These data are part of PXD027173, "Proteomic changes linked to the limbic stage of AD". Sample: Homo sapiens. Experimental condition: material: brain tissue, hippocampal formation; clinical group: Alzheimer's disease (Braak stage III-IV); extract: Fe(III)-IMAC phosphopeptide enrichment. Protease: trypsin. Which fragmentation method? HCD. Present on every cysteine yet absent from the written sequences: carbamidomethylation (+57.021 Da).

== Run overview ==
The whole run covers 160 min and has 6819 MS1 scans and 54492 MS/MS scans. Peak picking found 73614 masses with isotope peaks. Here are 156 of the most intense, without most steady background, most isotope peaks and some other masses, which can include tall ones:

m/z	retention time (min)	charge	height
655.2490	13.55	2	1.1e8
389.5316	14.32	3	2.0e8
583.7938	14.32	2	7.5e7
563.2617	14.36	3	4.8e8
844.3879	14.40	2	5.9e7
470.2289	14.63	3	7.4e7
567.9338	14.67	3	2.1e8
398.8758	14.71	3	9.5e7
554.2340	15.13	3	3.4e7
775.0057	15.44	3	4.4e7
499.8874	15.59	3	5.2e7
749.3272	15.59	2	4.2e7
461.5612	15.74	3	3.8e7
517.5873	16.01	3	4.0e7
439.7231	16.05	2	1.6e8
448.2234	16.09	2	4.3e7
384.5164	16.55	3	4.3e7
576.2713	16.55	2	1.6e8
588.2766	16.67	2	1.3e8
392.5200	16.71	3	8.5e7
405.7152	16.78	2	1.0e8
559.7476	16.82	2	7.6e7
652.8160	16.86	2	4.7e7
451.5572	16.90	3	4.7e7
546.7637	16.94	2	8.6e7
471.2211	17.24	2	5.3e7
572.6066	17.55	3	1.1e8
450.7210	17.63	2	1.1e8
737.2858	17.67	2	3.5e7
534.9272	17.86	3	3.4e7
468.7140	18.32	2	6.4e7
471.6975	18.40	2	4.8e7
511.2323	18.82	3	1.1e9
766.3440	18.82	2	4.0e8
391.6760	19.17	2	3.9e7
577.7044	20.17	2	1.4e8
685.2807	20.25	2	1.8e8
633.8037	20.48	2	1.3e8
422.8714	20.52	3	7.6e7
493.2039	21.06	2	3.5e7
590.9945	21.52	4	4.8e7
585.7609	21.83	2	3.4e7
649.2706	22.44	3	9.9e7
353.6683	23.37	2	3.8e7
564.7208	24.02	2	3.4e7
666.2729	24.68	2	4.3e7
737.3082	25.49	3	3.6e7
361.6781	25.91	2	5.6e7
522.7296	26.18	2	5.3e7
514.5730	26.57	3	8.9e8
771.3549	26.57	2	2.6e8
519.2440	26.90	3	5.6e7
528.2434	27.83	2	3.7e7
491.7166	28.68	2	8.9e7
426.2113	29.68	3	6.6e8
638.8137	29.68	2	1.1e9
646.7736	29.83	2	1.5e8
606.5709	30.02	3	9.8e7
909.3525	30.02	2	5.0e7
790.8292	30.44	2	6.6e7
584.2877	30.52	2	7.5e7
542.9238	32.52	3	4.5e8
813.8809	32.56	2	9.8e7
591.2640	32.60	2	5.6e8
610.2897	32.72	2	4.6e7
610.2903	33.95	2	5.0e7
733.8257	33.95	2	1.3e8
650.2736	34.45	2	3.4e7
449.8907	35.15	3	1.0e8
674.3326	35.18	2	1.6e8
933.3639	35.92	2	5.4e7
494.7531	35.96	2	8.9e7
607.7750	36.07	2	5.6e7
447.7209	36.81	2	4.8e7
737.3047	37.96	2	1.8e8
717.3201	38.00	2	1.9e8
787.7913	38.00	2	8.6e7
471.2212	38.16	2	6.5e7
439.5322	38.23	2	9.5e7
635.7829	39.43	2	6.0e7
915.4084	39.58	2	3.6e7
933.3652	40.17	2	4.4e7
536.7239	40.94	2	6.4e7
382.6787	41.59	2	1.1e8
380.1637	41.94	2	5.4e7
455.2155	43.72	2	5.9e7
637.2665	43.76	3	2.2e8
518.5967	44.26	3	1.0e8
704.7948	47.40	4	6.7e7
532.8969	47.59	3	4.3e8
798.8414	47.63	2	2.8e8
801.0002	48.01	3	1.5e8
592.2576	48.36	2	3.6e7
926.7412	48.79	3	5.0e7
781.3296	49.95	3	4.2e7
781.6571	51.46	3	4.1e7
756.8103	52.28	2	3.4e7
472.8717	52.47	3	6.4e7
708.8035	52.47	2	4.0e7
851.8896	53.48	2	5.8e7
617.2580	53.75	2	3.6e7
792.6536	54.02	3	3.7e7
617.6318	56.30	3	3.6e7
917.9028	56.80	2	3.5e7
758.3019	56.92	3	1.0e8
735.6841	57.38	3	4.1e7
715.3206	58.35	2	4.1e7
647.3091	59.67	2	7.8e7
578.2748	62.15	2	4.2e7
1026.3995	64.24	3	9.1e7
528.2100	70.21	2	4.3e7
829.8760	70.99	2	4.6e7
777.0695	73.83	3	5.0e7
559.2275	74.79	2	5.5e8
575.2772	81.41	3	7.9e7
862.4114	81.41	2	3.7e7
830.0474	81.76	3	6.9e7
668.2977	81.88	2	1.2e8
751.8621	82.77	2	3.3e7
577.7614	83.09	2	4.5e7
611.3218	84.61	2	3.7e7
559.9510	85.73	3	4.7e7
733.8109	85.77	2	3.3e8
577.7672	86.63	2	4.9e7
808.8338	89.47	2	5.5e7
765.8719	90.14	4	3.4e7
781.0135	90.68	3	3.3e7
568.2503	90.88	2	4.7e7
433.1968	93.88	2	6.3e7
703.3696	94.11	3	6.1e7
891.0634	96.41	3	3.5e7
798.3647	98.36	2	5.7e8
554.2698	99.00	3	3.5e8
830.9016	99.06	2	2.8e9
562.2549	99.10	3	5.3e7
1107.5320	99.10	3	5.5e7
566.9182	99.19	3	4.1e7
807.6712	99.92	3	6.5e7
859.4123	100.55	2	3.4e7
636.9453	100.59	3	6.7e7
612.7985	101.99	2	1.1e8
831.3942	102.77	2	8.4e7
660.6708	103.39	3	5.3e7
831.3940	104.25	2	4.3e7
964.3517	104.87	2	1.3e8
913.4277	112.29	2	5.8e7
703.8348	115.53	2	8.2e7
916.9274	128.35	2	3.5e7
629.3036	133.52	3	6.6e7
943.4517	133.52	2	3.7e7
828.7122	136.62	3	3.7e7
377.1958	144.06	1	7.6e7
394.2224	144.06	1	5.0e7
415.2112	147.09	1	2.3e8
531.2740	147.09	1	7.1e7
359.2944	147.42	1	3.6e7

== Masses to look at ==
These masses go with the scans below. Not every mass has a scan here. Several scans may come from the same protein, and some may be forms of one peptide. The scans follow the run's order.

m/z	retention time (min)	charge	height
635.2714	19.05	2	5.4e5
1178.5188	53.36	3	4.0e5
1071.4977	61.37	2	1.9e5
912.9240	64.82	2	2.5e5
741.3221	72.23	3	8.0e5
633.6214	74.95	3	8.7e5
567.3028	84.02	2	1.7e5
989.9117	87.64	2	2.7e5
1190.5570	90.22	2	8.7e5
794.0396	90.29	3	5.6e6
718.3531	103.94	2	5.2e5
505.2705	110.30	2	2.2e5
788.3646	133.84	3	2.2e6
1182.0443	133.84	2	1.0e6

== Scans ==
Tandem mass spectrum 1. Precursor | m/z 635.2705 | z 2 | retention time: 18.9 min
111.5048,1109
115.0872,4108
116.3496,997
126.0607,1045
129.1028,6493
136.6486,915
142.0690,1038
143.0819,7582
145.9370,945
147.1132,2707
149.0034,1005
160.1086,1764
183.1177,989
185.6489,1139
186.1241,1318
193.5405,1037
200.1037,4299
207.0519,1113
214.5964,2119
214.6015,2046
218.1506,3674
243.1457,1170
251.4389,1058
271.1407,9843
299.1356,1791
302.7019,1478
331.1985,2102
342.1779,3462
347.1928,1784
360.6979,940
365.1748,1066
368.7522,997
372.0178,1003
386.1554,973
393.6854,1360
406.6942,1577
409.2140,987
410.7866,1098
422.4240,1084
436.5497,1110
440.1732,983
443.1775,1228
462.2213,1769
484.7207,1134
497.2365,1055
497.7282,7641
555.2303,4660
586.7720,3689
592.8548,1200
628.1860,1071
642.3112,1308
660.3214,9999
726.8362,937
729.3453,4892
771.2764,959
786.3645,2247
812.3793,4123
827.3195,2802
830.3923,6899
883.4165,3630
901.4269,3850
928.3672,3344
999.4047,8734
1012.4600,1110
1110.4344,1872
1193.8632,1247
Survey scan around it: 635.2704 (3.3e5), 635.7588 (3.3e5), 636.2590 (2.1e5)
Putative IDs:
- AAQATS[Phospho]PTDEAK [confident, 99%]
Identified fragments: y1 147.1132 | y2 218.1506 | y3 347.1928 | y4 462.2213 | y6 660.3214 | y7 827.3195 | y8 928.3672 | y9 999.4047 | b2 143.0819 | b3 271.1407 | b4 342.1779 | y1-H2O 129.1028 | y6-H2O 642.3112 | y7-H3PO4 729.3453 | y7-H3PO4^2 365.1748 | y8-H3PO4 830.3923 | y9-H3PO4 901.4269 | y10-NH3 1110.4344 | y10-H2O^2 555.2303 | a2 115.0872 | a3 243.1457 | int. AQ 200.1037 | int. PTDE 443.1775

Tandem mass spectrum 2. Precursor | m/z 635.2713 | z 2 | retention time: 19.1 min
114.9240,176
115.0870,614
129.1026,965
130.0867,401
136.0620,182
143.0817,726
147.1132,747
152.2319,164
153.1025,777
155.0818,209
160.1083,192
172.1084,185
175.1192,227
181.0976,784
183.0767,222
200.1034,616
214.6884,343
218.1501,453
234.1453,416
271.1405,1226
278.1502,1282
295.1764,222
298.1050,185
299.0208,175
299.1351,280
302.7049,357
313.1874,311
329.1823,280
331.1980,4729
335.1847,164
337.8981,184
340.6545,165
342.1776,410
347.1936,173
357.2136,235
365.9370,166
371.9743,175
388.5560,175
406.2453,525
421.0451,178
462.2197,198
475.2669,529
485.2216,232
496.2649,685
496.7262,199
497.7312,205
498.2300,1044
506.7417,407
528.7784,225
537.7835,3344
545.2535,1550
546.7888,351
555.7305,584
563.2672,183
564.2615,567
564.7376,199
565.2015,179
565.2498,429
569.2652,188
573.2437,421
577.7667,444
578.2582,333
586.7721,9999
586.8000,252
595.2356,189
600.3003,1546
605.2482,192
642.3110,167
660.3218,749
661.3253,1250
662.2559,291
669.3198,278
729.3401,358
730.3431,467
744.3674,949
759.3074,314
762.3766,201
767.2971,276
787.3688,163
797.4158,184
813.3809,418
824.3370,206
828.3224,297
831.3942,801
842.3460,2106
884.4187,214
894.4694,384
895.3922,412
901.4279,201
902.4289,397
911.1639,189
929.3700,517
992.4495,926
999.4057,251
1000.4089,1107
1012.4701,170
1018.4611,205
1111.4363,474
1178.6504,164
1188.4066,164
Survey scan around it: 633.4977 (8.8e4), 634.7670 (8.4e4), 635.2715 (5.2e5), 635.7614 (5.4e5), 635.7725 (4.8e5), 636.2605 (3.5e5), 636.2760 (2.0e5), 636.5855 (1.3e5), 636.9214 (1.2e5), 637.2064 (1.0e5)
Same precursor as scan 1 and at about the same time. The peaks in common include that scan's b3, b4, y1, y2, y3, y4, y6 and y9.
Putative IDs:
- AAQATS[Phospho]PTDEAK [leaning, 65%]
- AAQAT[Phospho]SPTDEAK [doubtful, 35%]
The site of the modification is ambiguous.
Identified fragments, taking the likeliest candidate: y1 147.1132 | y2 218.1501 | y3 347.1936 | y4 462.2197 | y5 563.2672 | y6 660.3218 | y9 999.4057 | b2 143.0817 | b3 271.1405 | b4 342.1776 | y1-H2O 129.1026 | y1-NH3 130.0867 | y3-H2O 329.1823 | y5-H2O 545.2535 | y6-H2O 642.3110 | y7-H3PO4 729.3401 | y9-H3PO4 901.4279 | a2 115.0870

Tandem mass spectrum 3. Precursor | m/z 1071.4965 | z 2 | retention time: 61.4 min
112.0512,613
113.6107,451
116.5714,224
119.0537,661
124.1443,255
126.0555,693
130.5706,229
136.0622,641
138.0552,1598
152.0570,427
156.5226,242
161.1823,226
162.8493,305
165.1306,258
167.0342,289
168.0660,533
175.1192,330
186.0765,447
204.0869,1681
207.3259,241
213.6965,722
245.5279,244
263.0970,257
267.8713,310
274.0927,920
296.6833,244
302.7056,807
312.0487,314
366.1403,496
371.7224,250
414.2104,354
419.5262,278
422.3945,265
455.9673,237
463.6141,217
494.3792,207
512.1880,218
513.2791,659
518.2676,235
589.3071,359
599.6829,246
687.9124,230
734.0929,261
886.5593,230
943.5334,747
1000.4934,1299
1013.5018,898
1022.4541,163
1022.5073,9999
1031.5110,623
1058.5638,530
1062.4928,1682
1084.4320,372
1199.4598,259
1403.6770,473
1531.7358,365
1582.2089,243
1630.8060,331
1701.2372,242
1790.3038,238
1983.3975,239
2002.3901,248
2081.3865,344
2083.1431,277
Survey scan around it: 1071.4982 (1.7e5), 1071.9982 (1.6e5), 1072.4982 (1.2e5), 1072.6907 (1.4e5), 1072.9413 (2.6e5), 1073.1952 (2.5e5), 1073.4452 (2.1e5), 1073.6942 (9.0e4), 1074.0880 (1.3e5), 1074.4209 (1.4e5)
Putative IDs:
- S[Phospho]RTSVQTEDDQLIAGQSAR [leaning, 70%]
- SRTS[Phospho]VQTEDDQLIAGQSAR [doubtful, 15%]
- SRT[Phospho]SVQTEDDQLIAGQSAR [doubtful, 5%]
The site of the modification is ambiguous.
Identified fragments, taking the likeliest candidate: y1 175.1192 | y5 518.2676 | y6 589.3071 | y9 943.5334 | y10 1058.5638 | y13 1403.6770 | y14 1531.7358 | y15 1630.8060 | b4 512.1880 | b9 1084.4320 | b10 1199.4598 | b4-H3PO4 414.2104 | b5-H3PO4 513.2791 | p-H3PO4^2 1022.5073 | p-H2O^2 1062.4928

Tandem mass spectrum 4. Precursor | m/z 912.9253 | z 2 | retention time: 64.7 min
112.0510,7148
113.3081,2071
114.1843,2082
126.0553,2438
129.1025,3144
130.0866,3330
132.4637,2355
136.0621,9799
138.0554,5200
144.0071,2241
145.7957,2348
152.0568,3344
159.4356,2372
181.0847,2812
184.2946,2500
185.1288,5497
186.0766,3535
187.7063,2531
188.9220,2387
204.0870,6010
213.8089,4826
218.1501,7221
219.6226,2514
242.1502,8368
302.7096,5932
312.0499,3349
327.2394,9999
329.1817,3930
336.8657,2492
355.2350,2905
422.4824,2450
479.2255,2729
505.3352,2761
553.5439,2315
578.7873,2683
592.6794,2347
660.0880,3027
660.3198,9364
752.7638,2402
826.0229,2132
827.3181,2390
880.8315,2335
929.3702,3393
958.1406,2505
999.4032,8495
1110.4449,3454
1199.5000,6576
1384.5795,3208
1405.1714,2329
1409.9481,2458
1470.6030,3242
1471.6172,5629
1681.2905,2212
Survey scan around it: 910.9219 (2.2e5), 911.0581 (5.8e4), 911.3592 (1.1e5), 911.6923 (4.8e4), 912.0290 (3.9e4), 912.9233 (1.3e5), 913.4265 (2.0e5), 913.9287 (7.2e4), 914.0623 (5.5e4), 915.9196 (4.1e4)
Against scan 1, this peptide measures about 555.31 Da heavier. Recurring here: that scan's y2, y6, y7 and y9.
Putative IDs:
- IAGISNAAQATS[Phospho]PTDEAK [fairly confident, 90%]
Identified fragments: y2 218.1501 | y6 660.3198 | y7 827.3181 | y9 999.4032 | y14 1470.6030 | b2 185.1288 | b3 242.1502 | b4 355.2350 | y1-H2O 129.1025 | y1-NH3 130.0866 | y3-H2O 329.1817 | y10-NH3 1110.4449 | a4 327.2394 | y14+i 1471.6172

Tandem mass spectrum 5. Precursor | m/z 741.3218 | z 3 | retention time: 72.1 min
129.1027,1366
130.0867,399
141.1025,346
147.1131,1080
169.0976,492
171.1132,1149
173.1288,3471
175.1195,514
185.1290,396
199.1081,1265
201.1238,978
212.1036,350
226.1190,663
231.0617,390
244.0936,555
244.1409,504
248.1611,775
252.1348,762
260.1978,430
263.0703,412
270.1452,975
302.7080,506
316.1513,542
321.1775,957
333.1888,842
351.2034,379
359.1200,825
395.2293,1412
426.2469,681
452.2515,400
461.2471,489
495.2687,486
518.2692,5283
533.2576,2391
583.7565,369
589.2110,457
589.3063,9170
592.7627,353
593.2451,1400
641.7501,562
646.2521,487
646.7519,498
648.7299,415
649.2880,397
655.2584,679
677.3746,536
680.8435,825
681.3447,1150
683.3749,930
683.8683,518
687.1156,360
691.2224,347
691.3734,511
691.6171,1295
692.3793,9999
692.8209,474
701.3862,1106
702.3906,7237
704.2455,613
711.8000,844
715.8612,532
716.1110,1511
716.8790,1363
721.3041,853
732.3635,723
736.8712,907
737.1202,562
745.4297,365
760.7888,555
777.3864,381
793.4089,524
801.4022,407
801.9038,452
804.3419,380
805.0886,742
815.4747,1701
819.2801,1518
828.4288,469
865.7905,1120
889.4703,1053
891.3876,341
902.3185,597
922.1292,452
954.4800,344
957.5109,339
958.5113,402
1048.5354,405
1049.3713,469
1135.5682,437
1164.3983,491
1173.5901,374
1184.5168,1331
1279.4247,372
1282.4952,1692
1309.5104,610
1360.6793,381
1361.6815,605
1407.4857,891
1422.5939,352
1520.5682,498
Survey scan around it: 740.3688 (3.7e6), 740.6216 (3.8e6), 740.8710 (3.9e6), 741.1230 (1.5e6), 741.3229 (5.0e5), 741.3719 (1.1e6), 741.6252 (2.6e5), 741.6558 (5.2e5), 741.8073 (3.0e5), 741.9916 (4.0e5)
Putative IDs:
- SRT[Phospho]S[Phospho]VQTEDDQLIAGQSAR [leaning, 70%]
- S[Phospho]RTS[Phospho]VQTEDDQLIAGQSAR [doubtful, 15%]
- S[Phospho]RT[Phospho]SVQTEDDQLIAGQSAR [doubtful, 10%]
The site of the modification is ambiguous.
Identified fragments, taking the likeliest candidate: y1 175.1195 | y3 333.1888 | y4 461.2471 | y5 518.2692 | y6 589.3063 | y7 702.3906 | y8 815.4747 | y11 1173.5901 | b2 244.1409 | b5 691.2224 | b6 819.2801 | b8 1049.3713 | b9 1164.3983 | b10 1279.4247 | b11 1407.4857 | b11^2 704.2455 | b12 1520.5682 | b12^2 760.7888 | b5-H3PO4 593.2451 | b6-H3PO4 721.3041 | b7-H2O 902.3185 | b11-H3PO4 1309.5104 | b11-H3PO4^2 655.2584 | b12-H3PO4 1422.5939 | b12-H3PO4^2 711.8000 | int. DDQ 359.1200

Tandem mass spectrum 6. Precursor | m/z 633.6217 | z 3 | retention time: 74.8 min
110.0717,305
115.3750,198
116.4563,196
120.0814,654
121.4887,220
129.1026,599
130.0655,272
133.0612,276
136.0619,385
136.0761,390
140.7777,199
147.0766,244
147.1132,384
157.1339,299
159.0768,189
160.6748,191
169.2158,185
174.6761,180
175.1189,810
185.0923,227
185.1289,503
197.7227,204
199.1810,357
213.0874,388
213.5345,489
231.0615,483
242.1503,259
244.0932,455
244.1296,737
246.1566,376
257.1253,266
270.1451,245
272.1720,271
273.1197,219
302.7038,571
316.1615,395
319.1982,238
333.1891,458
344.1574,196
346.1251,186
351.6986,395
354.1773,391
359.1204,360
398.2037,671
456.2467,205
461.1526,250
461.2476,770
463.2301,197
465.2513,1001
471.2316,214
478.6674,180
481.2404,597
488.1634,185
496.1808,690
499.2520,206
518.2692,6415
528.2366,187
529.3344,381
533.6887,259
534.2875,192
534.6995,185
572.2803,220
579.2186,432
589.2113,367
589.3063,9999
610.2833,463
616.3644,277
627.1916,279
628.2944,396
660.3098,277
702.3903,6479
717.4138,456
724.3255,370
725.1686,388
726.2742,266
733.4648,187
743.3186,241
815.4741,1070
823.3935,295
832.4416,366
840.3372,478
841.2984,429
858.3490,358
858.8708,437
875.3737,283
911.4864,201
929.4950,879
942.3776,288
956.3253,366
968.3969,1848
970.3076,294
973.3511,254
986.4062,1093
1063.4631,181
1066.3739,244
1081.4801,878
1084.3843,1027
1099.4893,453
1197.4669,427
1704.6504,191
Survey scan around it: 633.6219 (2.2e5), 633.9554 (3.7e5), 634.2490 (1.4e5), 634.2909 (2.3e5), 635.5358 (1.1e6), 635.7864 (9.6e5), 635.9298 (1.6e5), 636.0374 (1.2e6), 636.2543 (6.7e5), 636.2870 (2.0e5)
Putative IDs:
- TS[Phospho]VQTEDDQLIAGQSAR [tentative, 50%]
- T[Phospho]SVQTEDDQLIAGQSAR [tentative, 45%]
The site of the modification is ambiguous.
Identified fragments, taking the likeliest candidate: y1 175.1189 | y2 246.1566 | y3 333.1891 | y4 461.2476 | y5 518.2692 | y6 589.3063 | y7 702.3903 | y7^2 351.6986 | y8 815.4741 | b4 496.1808 | b6 726.2742 | b7 841.2984 | b8 956.3253 | b9 1084.3843 | b10 1197.4669 | y3-NH3 316.1615 | y6-NH3 572.2803 | b3-H3PO4 270.1451 | b4-H3PO4 398.2037 | b5-H3PO4 499.2520 | b5-H2O 579.2186 | b6-H3PO4 628.2944 | b7-H3PO4 743.3186 | b8-H3PO4 858.3490 | b9-H3PO4 986.4062 | b9-H2O 1066.3739 | b10-H3PO4 1099.4893 | int. IA-CO 157.1339 | int. SA 159.0768 | int. IA 185.1289 | int. DD 231.0615 | int. QL 242.1503 | int. DQ 244.0932 | int. AGQ 257.1253 | int. GQS 273.1197 | int. AGQS 344.1574 | int. TED 346.1251 | int. DDQ 359.1204 | int. TEDD 461.1526 | int. EDDQ 488.1634

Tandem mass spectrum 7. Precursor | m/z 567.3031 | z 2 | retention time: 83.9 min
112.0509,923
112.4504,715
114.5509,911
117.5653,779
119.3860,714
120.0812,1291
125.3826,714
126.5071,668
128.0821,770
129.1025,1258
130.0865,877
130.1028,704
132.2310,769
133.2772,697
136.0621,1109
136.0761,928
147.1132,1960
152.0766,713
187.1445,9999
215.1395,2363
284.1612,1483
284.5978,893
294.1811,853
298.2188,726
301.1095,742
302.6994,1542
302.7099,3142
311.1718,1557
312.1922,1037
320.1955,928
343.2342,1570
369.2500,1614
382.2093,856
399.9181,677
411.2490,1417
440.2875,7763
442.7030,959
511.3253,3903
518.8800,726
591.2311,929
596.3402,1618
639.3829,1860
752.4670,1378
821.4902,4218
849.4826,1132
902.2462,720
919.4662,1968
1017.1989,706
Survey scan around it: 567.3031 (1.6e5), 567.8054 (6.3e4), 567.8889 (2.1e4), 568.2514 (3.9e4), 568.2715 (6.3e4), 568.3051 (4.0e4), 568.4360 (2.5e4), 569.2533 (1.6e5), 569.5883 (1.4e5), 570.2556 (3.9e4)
Putative IDs:
- TLS[Phospho]LQAPPVK [confident, 99%]
Identified fragments: y1 147.1132 | y3 343.2342 | y4 440.2875 | y5 511.3253 | y6 639.3829 | y6^2 320.1955 | y7 752.4670 | y8 919.4662 | b2 215.1395 | y1-H2O 129.1025 | y1-NH3 130.0865 | y8-H3PO4 821.4902 | y8-H3PO4^2 411.2490 | b3-H3PO4 284.1612 | b6-H3PO4 596.3402 | a2 187.1445 | int. PPV 294.1811

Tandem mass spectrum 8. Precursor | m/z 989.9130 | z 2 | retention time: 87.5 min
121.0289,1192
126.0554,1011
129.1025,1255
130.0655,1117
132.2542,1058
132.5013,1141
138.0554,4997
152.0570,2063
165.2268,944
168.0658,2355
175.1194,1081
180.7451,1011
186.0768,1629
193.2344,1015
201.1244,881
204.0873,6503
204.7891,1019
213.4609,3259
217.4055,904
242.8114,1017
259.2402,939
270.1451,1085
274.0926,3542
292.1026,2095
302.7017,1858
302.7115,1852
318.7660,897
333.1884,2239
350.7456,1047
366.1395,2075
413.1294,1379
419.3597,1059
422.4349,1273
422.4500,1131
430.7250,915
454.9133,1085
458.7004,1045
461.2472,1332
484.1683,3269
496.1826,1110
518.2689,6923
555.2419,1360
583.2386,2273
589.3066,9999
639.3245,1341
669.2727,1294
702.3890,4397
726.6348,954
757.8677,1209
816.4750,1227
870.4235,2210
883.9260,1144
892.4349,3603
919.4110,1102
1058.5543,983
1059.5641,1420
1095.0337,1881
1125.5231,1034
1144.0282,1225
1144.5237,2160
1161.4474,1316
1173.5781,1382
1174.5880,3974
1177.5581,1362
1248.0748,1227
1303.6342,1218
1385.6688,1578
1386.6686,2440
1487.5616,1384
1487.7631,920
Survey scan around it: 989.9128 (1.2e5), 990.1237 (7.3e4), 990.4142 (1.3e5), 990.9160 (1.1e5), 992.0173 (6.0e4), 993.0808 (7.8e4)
Putative IDs:
- TS[Phospho]VQT[Phospho]EDDQLIAGQSAR [tentative, 55%]
- T[Phospho]SVQT[Phospho]EDDQLIAGQSAR [tentative, 40%]
The site of the modification is ambiguous.
Identified fragments, taking the likeliest candidate: y1 175.1194 | y3 333.1884 | y4 461.2472 | y5 518.2689 | y6 589.3066 | y7 702.3890 | y10 1058.5543 | y11 1173.5781 | b4 496.1826 | y13-H3PO4 1385.6688 | b3-H3PO4 270.1451 | y13-H3PO4+i 1386.6686

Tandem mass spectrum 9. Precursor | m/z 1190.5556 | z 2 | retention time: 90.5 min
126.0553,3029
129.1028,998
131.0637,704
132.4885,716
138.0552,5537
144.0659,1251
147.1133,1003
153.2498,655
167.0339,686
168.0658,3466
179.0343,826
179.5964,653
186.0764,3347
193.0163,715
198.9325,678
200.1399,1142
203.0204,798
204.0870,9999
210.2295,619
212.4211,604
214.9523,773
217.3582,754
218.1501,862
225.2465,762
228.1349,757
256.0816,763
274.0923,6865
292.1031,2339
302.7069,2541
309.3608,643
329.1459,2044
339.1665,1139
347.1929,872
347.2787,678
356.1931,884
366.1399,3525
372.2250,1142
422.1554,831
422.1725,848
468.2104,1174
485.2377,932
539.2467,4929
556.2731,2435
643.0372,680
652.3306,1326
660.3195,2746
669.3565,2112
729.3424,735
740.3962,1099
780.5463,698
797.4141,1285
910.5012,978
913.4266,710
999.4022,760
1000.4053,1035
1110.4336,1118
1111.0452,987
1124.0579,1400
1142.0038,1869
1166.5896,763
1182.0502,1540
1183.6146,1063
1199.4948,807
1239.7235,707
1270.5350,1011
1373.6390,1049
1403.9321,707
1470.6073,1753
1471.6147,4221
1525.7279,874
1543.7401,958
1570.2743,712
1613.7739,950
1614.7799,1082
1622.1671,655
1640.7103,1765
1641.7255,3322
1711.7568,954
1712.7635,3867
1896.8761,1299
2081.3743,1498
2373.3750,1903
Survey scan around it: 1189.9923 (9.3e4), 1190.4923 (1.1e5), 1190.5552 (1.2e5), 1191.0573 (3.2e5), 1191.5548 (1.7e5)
Compared with scan 4, the neutral mass is about 555.26 Da heavier. Recurring here: that scan's y2, y6, y9 and y14. Moved by the same mass: that scan's b2 to 740.3962 (b7 here), b3 to 797.4141 (b8 here), b4 to 910.5012 (b9 here).
Putative IDs:
- QVQEAIAGISNAAQATS[Phospho]PTDEAK [fairly confident, 95%]
Identified fragments: y1 147.1133 | y2 218.1501 | y3 347.1929 | y6 660.3195 | y9 999.4022 | y14 1470.6073 | y16 1640.7103 | y17 1711.7568 | b2 228.1349 | b3 356.1931 | b4 485.2377 | b5 556.2731 | b6 669.3565 | b7 740.3962 | b8 797.4141 | b9 910.5012 | y1-H2O 129.1028 | y7-H3PO4 729.3424 | y10-NH3 1110.4336 | y17-H3PO4 1613.7739 | b3-NH3 339.1665 | b4-NH3 468.2104 | b5-NH3 539.2467 | b6-NH3 652.3306 | a2 200.1399 | p-NH3^2 1182.0502 | int. QEA 329.1459 | y17-H3PO4+i 1614.7799 | y16+i 1641.7255

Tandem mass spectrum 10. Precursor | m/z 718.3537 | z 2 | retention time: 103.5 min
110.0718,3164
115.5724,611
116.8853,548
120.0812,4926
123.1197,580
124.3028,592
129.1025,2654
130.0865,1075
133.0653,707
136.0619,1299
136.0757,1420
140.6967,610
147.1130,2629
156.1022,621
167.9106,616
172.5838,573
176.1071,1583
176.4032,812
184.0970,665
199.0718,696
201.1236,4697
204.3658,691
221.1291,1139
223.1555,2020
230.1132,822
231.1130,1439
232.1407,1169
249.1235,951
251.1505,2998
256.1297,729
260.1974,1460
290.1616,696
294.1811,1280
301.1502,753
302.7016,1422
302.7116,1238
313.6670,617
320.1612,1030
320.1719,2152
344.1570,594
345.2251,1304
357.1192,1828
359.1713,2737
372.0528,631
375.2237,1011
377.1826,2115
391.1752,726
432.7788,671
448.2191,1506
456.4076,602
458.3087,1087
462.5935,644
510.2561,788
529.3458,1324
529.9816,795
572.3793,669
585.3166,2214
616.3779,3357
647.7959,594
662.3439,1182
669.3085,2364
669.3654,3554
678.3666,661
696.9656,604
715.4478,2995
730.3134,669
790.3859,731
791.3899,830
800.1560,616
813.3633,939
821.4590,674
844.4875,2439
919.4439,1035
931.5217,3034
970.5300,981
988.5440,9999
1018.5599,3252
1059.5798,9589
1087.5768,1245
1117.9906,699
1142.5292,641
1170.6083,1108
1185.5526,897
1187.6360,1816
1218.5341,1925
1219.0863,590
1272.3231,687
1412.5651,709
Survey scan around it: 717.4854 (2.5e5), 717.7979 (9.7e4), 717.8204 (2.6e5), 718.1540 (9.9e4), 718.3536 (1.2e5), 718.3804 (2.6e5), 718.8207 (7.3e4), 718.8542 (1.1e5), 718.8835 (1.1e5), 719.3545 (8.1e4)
Putative IDs:
- HIS[Phospho]PVQALSEFK [confident, 99%]
Identified fragments: y1 147.1130 | y2 294.1811 | y4 510.2561 | y9 1018.5599 | y10 1185.5526 | b2 251.1505 | b7 813.3633 | b10 1142.5292 | y1-H2O 129.1025 | y1-NH3 130.0865 | y10-H3PO4 1087.5768 | b3-H3PO4 320.1719 | a2 223.1555 | p-H3PO4^2 669.3654 | immonium H 110.0718 | immonium F 120.0812

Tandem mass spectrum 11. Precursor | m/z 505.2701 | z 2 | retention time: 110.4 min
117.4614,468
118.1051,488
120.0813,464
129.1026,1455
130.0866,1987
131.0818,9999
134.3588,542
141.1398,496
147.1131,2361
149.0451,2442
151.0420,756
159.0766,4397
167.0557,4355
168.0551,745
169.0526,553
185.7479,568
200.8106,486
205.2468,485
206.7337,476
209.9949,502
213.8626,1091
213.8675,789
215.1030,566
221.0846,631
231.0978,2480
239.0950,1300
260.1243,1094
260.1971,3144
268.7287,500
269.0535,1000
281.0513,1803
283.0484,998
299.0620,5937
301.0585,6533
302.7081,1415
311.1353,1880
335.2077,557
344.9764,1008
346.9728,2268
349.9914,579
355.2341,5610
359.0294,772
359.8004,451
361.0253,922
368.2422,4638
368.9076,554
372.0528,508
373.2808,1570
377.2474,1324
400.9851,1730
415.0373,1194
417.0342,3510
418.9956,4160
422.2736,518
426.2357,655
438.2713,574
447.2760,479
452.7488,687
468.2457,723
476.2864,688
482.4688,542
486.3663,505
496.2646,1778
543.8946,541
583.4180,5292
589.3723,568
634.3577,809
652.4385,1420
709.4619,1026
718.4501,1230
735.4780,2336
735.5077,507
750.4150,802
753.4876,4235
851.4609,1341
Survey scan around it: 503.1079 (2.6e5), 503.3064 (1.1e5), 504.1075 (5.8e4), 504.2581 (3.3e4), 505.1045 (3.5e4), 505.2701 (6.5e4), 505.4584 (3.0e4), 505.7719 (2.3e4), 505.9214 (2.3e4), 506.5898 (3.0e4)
Putative IDs:
- SATS[Phospho]PIILK [confident, 99%]
Identified fragments: y1 147.1131 | y2 260.1971 | y3 373.2808 | y4 486.3663 | y5 583.4180 | y6 750.4150 | y7 851.4609 | y7^2 426.2357 | b2 159.0766 | b3 260.1243 | y1-H2O 129.1026 | y1-NH3 130.0866 | y6-H3PO4 652.4385 | y7-H3PO4 753.4876 | y7-H3PO4^2 377.2474 | y8-H2O^2 452.7488 | a2 131.0818 | p-H2O^2 496.2646

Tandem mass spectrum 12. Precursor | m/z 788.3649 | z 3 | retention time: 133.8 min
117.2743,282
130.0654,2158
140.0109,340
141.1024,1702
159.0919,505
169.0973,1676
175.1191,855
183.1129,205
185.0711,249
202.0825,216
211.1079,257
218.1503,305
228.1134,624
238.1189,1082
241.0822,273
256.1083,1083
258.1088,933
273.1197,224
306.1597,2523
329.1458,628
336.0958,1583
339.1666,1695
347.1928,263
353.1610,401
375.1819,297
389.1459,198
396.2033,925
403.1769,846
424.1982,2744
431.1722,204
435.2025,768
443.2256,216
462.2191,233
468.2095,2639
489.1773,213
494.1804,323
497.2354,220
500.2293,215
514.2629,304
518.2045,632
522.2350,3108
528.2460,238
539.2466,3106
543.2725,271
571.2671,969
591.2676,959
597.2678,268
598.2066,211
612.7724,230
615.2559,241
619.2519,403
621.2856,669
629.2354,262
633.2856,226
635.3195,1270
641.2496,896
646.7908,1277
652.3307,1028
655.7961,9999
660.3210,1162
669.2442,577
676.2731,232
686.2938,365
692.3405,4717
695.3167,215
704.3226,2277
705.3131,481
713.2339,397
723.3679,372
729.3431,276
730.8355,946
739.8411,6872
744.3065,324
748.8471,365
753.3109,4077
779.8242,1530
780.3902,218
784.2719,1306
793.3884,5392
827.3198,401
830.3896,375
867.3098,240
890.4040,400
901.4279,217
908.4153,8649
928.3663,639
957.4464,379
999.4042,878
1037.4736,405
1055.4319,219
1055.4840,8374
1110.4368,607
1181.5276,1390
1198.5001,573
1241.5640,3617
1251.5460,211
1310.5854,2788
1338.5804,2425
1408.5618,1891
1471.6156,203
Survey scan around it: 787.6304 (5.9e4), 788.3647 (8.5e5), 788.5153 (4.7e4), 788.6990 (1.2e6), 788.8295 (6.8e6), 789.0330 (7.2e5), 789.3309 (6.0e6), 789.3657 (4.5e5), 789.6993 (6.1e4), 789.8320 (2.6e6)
Against scan 9, the neutral mass is about 17.02 Da lighter. Shared peaks include scan 9's y2, y3, y6 and y9. Shifted by that mass: scan 9's b2 to 211.1079, b3 to 339.1666, b4 to 468.2095, b5 to 539.2466, b6 to 652.3307.
Putative IDs:
- [Gln->pyro-Glu]-QVQEAIAGISNAAQATS[Phospho]PTDEAK [fairly confident, 90%]
Identified fragments: y2 218.1503 | y3 347.1928 | y4 462.2191 | y6 660.3210 | y7 827.3198 | y8 928.3663 | y9 999.4042 | y11 1198.5001 | b2 211.1079 | b3 339.1666 | b4 468.2095 | b5 539.2466 | b6 652.3307 | b7 723.3679 | b8 780.3902 | y7-H3PO4 729.3431 | y8-H3PO4 830.3896 | y9-H3PO4 901.4279 | y10-NH3 1110.4368 | a2 183.1129

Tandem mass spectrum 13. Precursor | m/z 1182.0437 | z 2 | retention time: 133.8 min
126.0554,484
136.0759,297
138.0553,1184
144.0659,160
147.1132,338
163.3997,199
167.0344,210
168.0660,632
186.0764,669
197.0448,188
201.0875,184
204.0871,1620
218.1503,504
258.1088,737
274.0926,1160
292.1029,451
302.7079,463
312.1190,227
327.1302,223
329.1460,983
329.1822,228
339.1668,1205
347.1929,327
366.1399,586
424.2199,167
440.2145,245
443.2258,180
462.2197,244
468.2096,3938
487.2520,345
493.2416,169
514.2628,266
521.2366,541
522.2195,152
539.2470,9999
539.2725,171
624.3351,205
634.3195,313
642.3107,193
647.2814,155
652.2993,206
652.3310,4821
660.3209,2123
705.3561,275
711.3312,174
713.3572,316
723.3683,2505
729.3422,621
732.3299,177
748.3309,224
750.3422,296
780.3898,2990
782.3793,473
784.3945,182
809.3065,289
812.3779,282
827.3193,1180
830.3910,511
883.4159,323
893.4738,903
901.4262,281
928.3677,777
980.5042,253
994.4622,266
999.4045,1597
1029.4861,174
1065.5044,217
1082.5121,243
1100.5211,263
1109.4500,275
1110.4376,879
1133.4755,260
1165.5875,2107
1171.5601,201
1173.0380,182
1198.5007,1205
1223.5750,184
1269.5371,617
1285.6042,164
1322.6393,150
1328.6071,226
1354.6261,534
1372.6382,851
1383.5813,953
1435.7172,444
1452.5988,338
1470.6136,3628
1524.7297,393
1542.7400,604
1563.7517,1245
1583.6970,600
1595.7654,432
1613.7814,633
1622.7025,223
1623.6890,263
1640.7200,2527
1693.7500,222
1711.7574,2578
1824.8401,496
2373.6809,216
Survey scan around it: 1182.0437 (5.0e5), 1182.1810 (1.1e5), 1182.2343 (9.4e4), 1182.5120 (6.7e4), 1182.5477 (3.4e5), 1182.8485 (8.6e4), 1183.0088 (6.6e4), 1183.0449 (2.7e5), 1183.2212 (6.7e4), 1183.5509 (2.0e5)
The same neutral mass as scan 12, at another charge and at about the same time. Recurring here: scan 12's y2, y3, y4, y6, y7, y8, y9 and y11.
Putative IDs:
- [Gln->pyro-Glu]-QVQEAIAGISNAAQATS[Phospho]PTDEAK [confident, 99%]
Identified fragments: y1 147.1132 | y2 218.1503 | y3 347.1929 | y4 462.2197 | y6 660.3209 | y7 827.3193 | y8 928.3677 | y9 999.4045 | y11 1198.5007 | y12 1269.5371 | y13 1383.5813 | y14 1470.6136 | y15 1583.6970 | y16 1640.7200 | y17 1711.7574 | y18 1824.8401 | b3 339.1668 | b4 468.2096 | b5 539.2470 | b6 652.3310 | b7 723.3683 | b8 780.3898 | b9 893.4738 | b10 980.5042 | b12 1165.5875 | b15 1435.7172 | y3-H2O 329.1822 | y6-H2O 642.3107 | y7-H3PO4 729.3422 | y7-H2O 809.3065 | y8-H3PO4 830.3910 | y9-H3PO4 901.4262 | y10-H3PO4 1029.4861 | y10-H2O 1109.4500 | y10-NH3 1110.4376 | y11-H3PO4 1100.5211 | y12-H3PO4 1171.5601 | y13-H3PO4 1285.6042 | y14-H3PO4 1372.6382 | y14-H2O 1452.5988 | y16-H3PO4 1542.7400 | y16-H2O 1622.7025 | y16-NH3 1623.6890 | y17-H3PO4 1613.7814 | y17-H2O 1693.7500 | b5-H2O 521.2366 | b5-NH3 522.2195 | b6-H2O 634.3195 | b7-H2O 705.3561 | a4 440.2145 | a6 624.3351 | p-H2O^2 1173.0380 | int. EA 201.0875 | int. QE 258.1088 | int. QEA 329.1460

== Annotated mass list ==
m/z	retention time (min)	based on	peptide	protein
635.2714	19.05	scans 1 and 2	AAQATS[Phospho]PTDEAK	CTNNA2
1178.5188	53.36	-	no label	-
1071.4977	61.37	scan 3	S[Phospho]RTSVQTEDDQLIAGQSAR (site uncertain)	CTNNA2 (or a close relative)
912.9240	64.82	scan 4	IAGISNAAQATS[Phospho]PTDEAK	CTNNA2
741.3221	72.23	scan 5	SRT[Phospho]S[Phospho]VQTEDDQLIAGQSAR (site uncertain)	CTNNA2 (or a close relative)
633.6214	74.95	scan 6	TS[Phospho]VQTEDDQLIAGQSAR (site uncertain)	CTNNA2 (or a close relative)
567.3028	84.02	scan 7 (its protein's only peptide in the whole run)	TLS[Phospho]LQAPPVK	RASA4 (or a close relative) (rests on one peptide)
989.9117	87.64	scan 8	TS[Phospho]VQT[Phospho]EDDQLIAGQSAR (site uncertain)	CTNNA2 (or a close relative)
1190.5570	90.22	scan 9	QVQEAIAGISNAAQATS[Phospho]PTDEAK	CTNNA2
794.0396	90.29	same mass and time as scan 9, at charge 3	QVQEAIAGISNAAQATS[Phospho]PTDEAK	CTNNA2
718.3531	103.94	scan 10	HIS[Phospho]PVQALSEFK	CTNNA2
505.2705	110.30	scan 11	SATS[Phospho]PIILK	CTNNA2
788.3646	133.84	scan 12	[Gln->pyro-Glu]-QVQEAIAGISNAAQATS[Phospho]PTDEAK	CTNNA2
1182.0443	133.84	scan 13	[Gln->pyro-Glu]-QVQEAIAGISNAAQATS[Phospho]PTDEAK	CTNNA2

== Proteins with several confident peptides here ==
- Scans 1, 2, 3, 4, 5, 6, 8, 9, 10, 11, 12 and 13: 7 peptides of Catenin alpha-2 (CTNNA2, P26232). These scans cover residues 3-11, 246-268, 651-669 and 937-948 of its 953 residues. 2 of the peptides could also come from a close relative.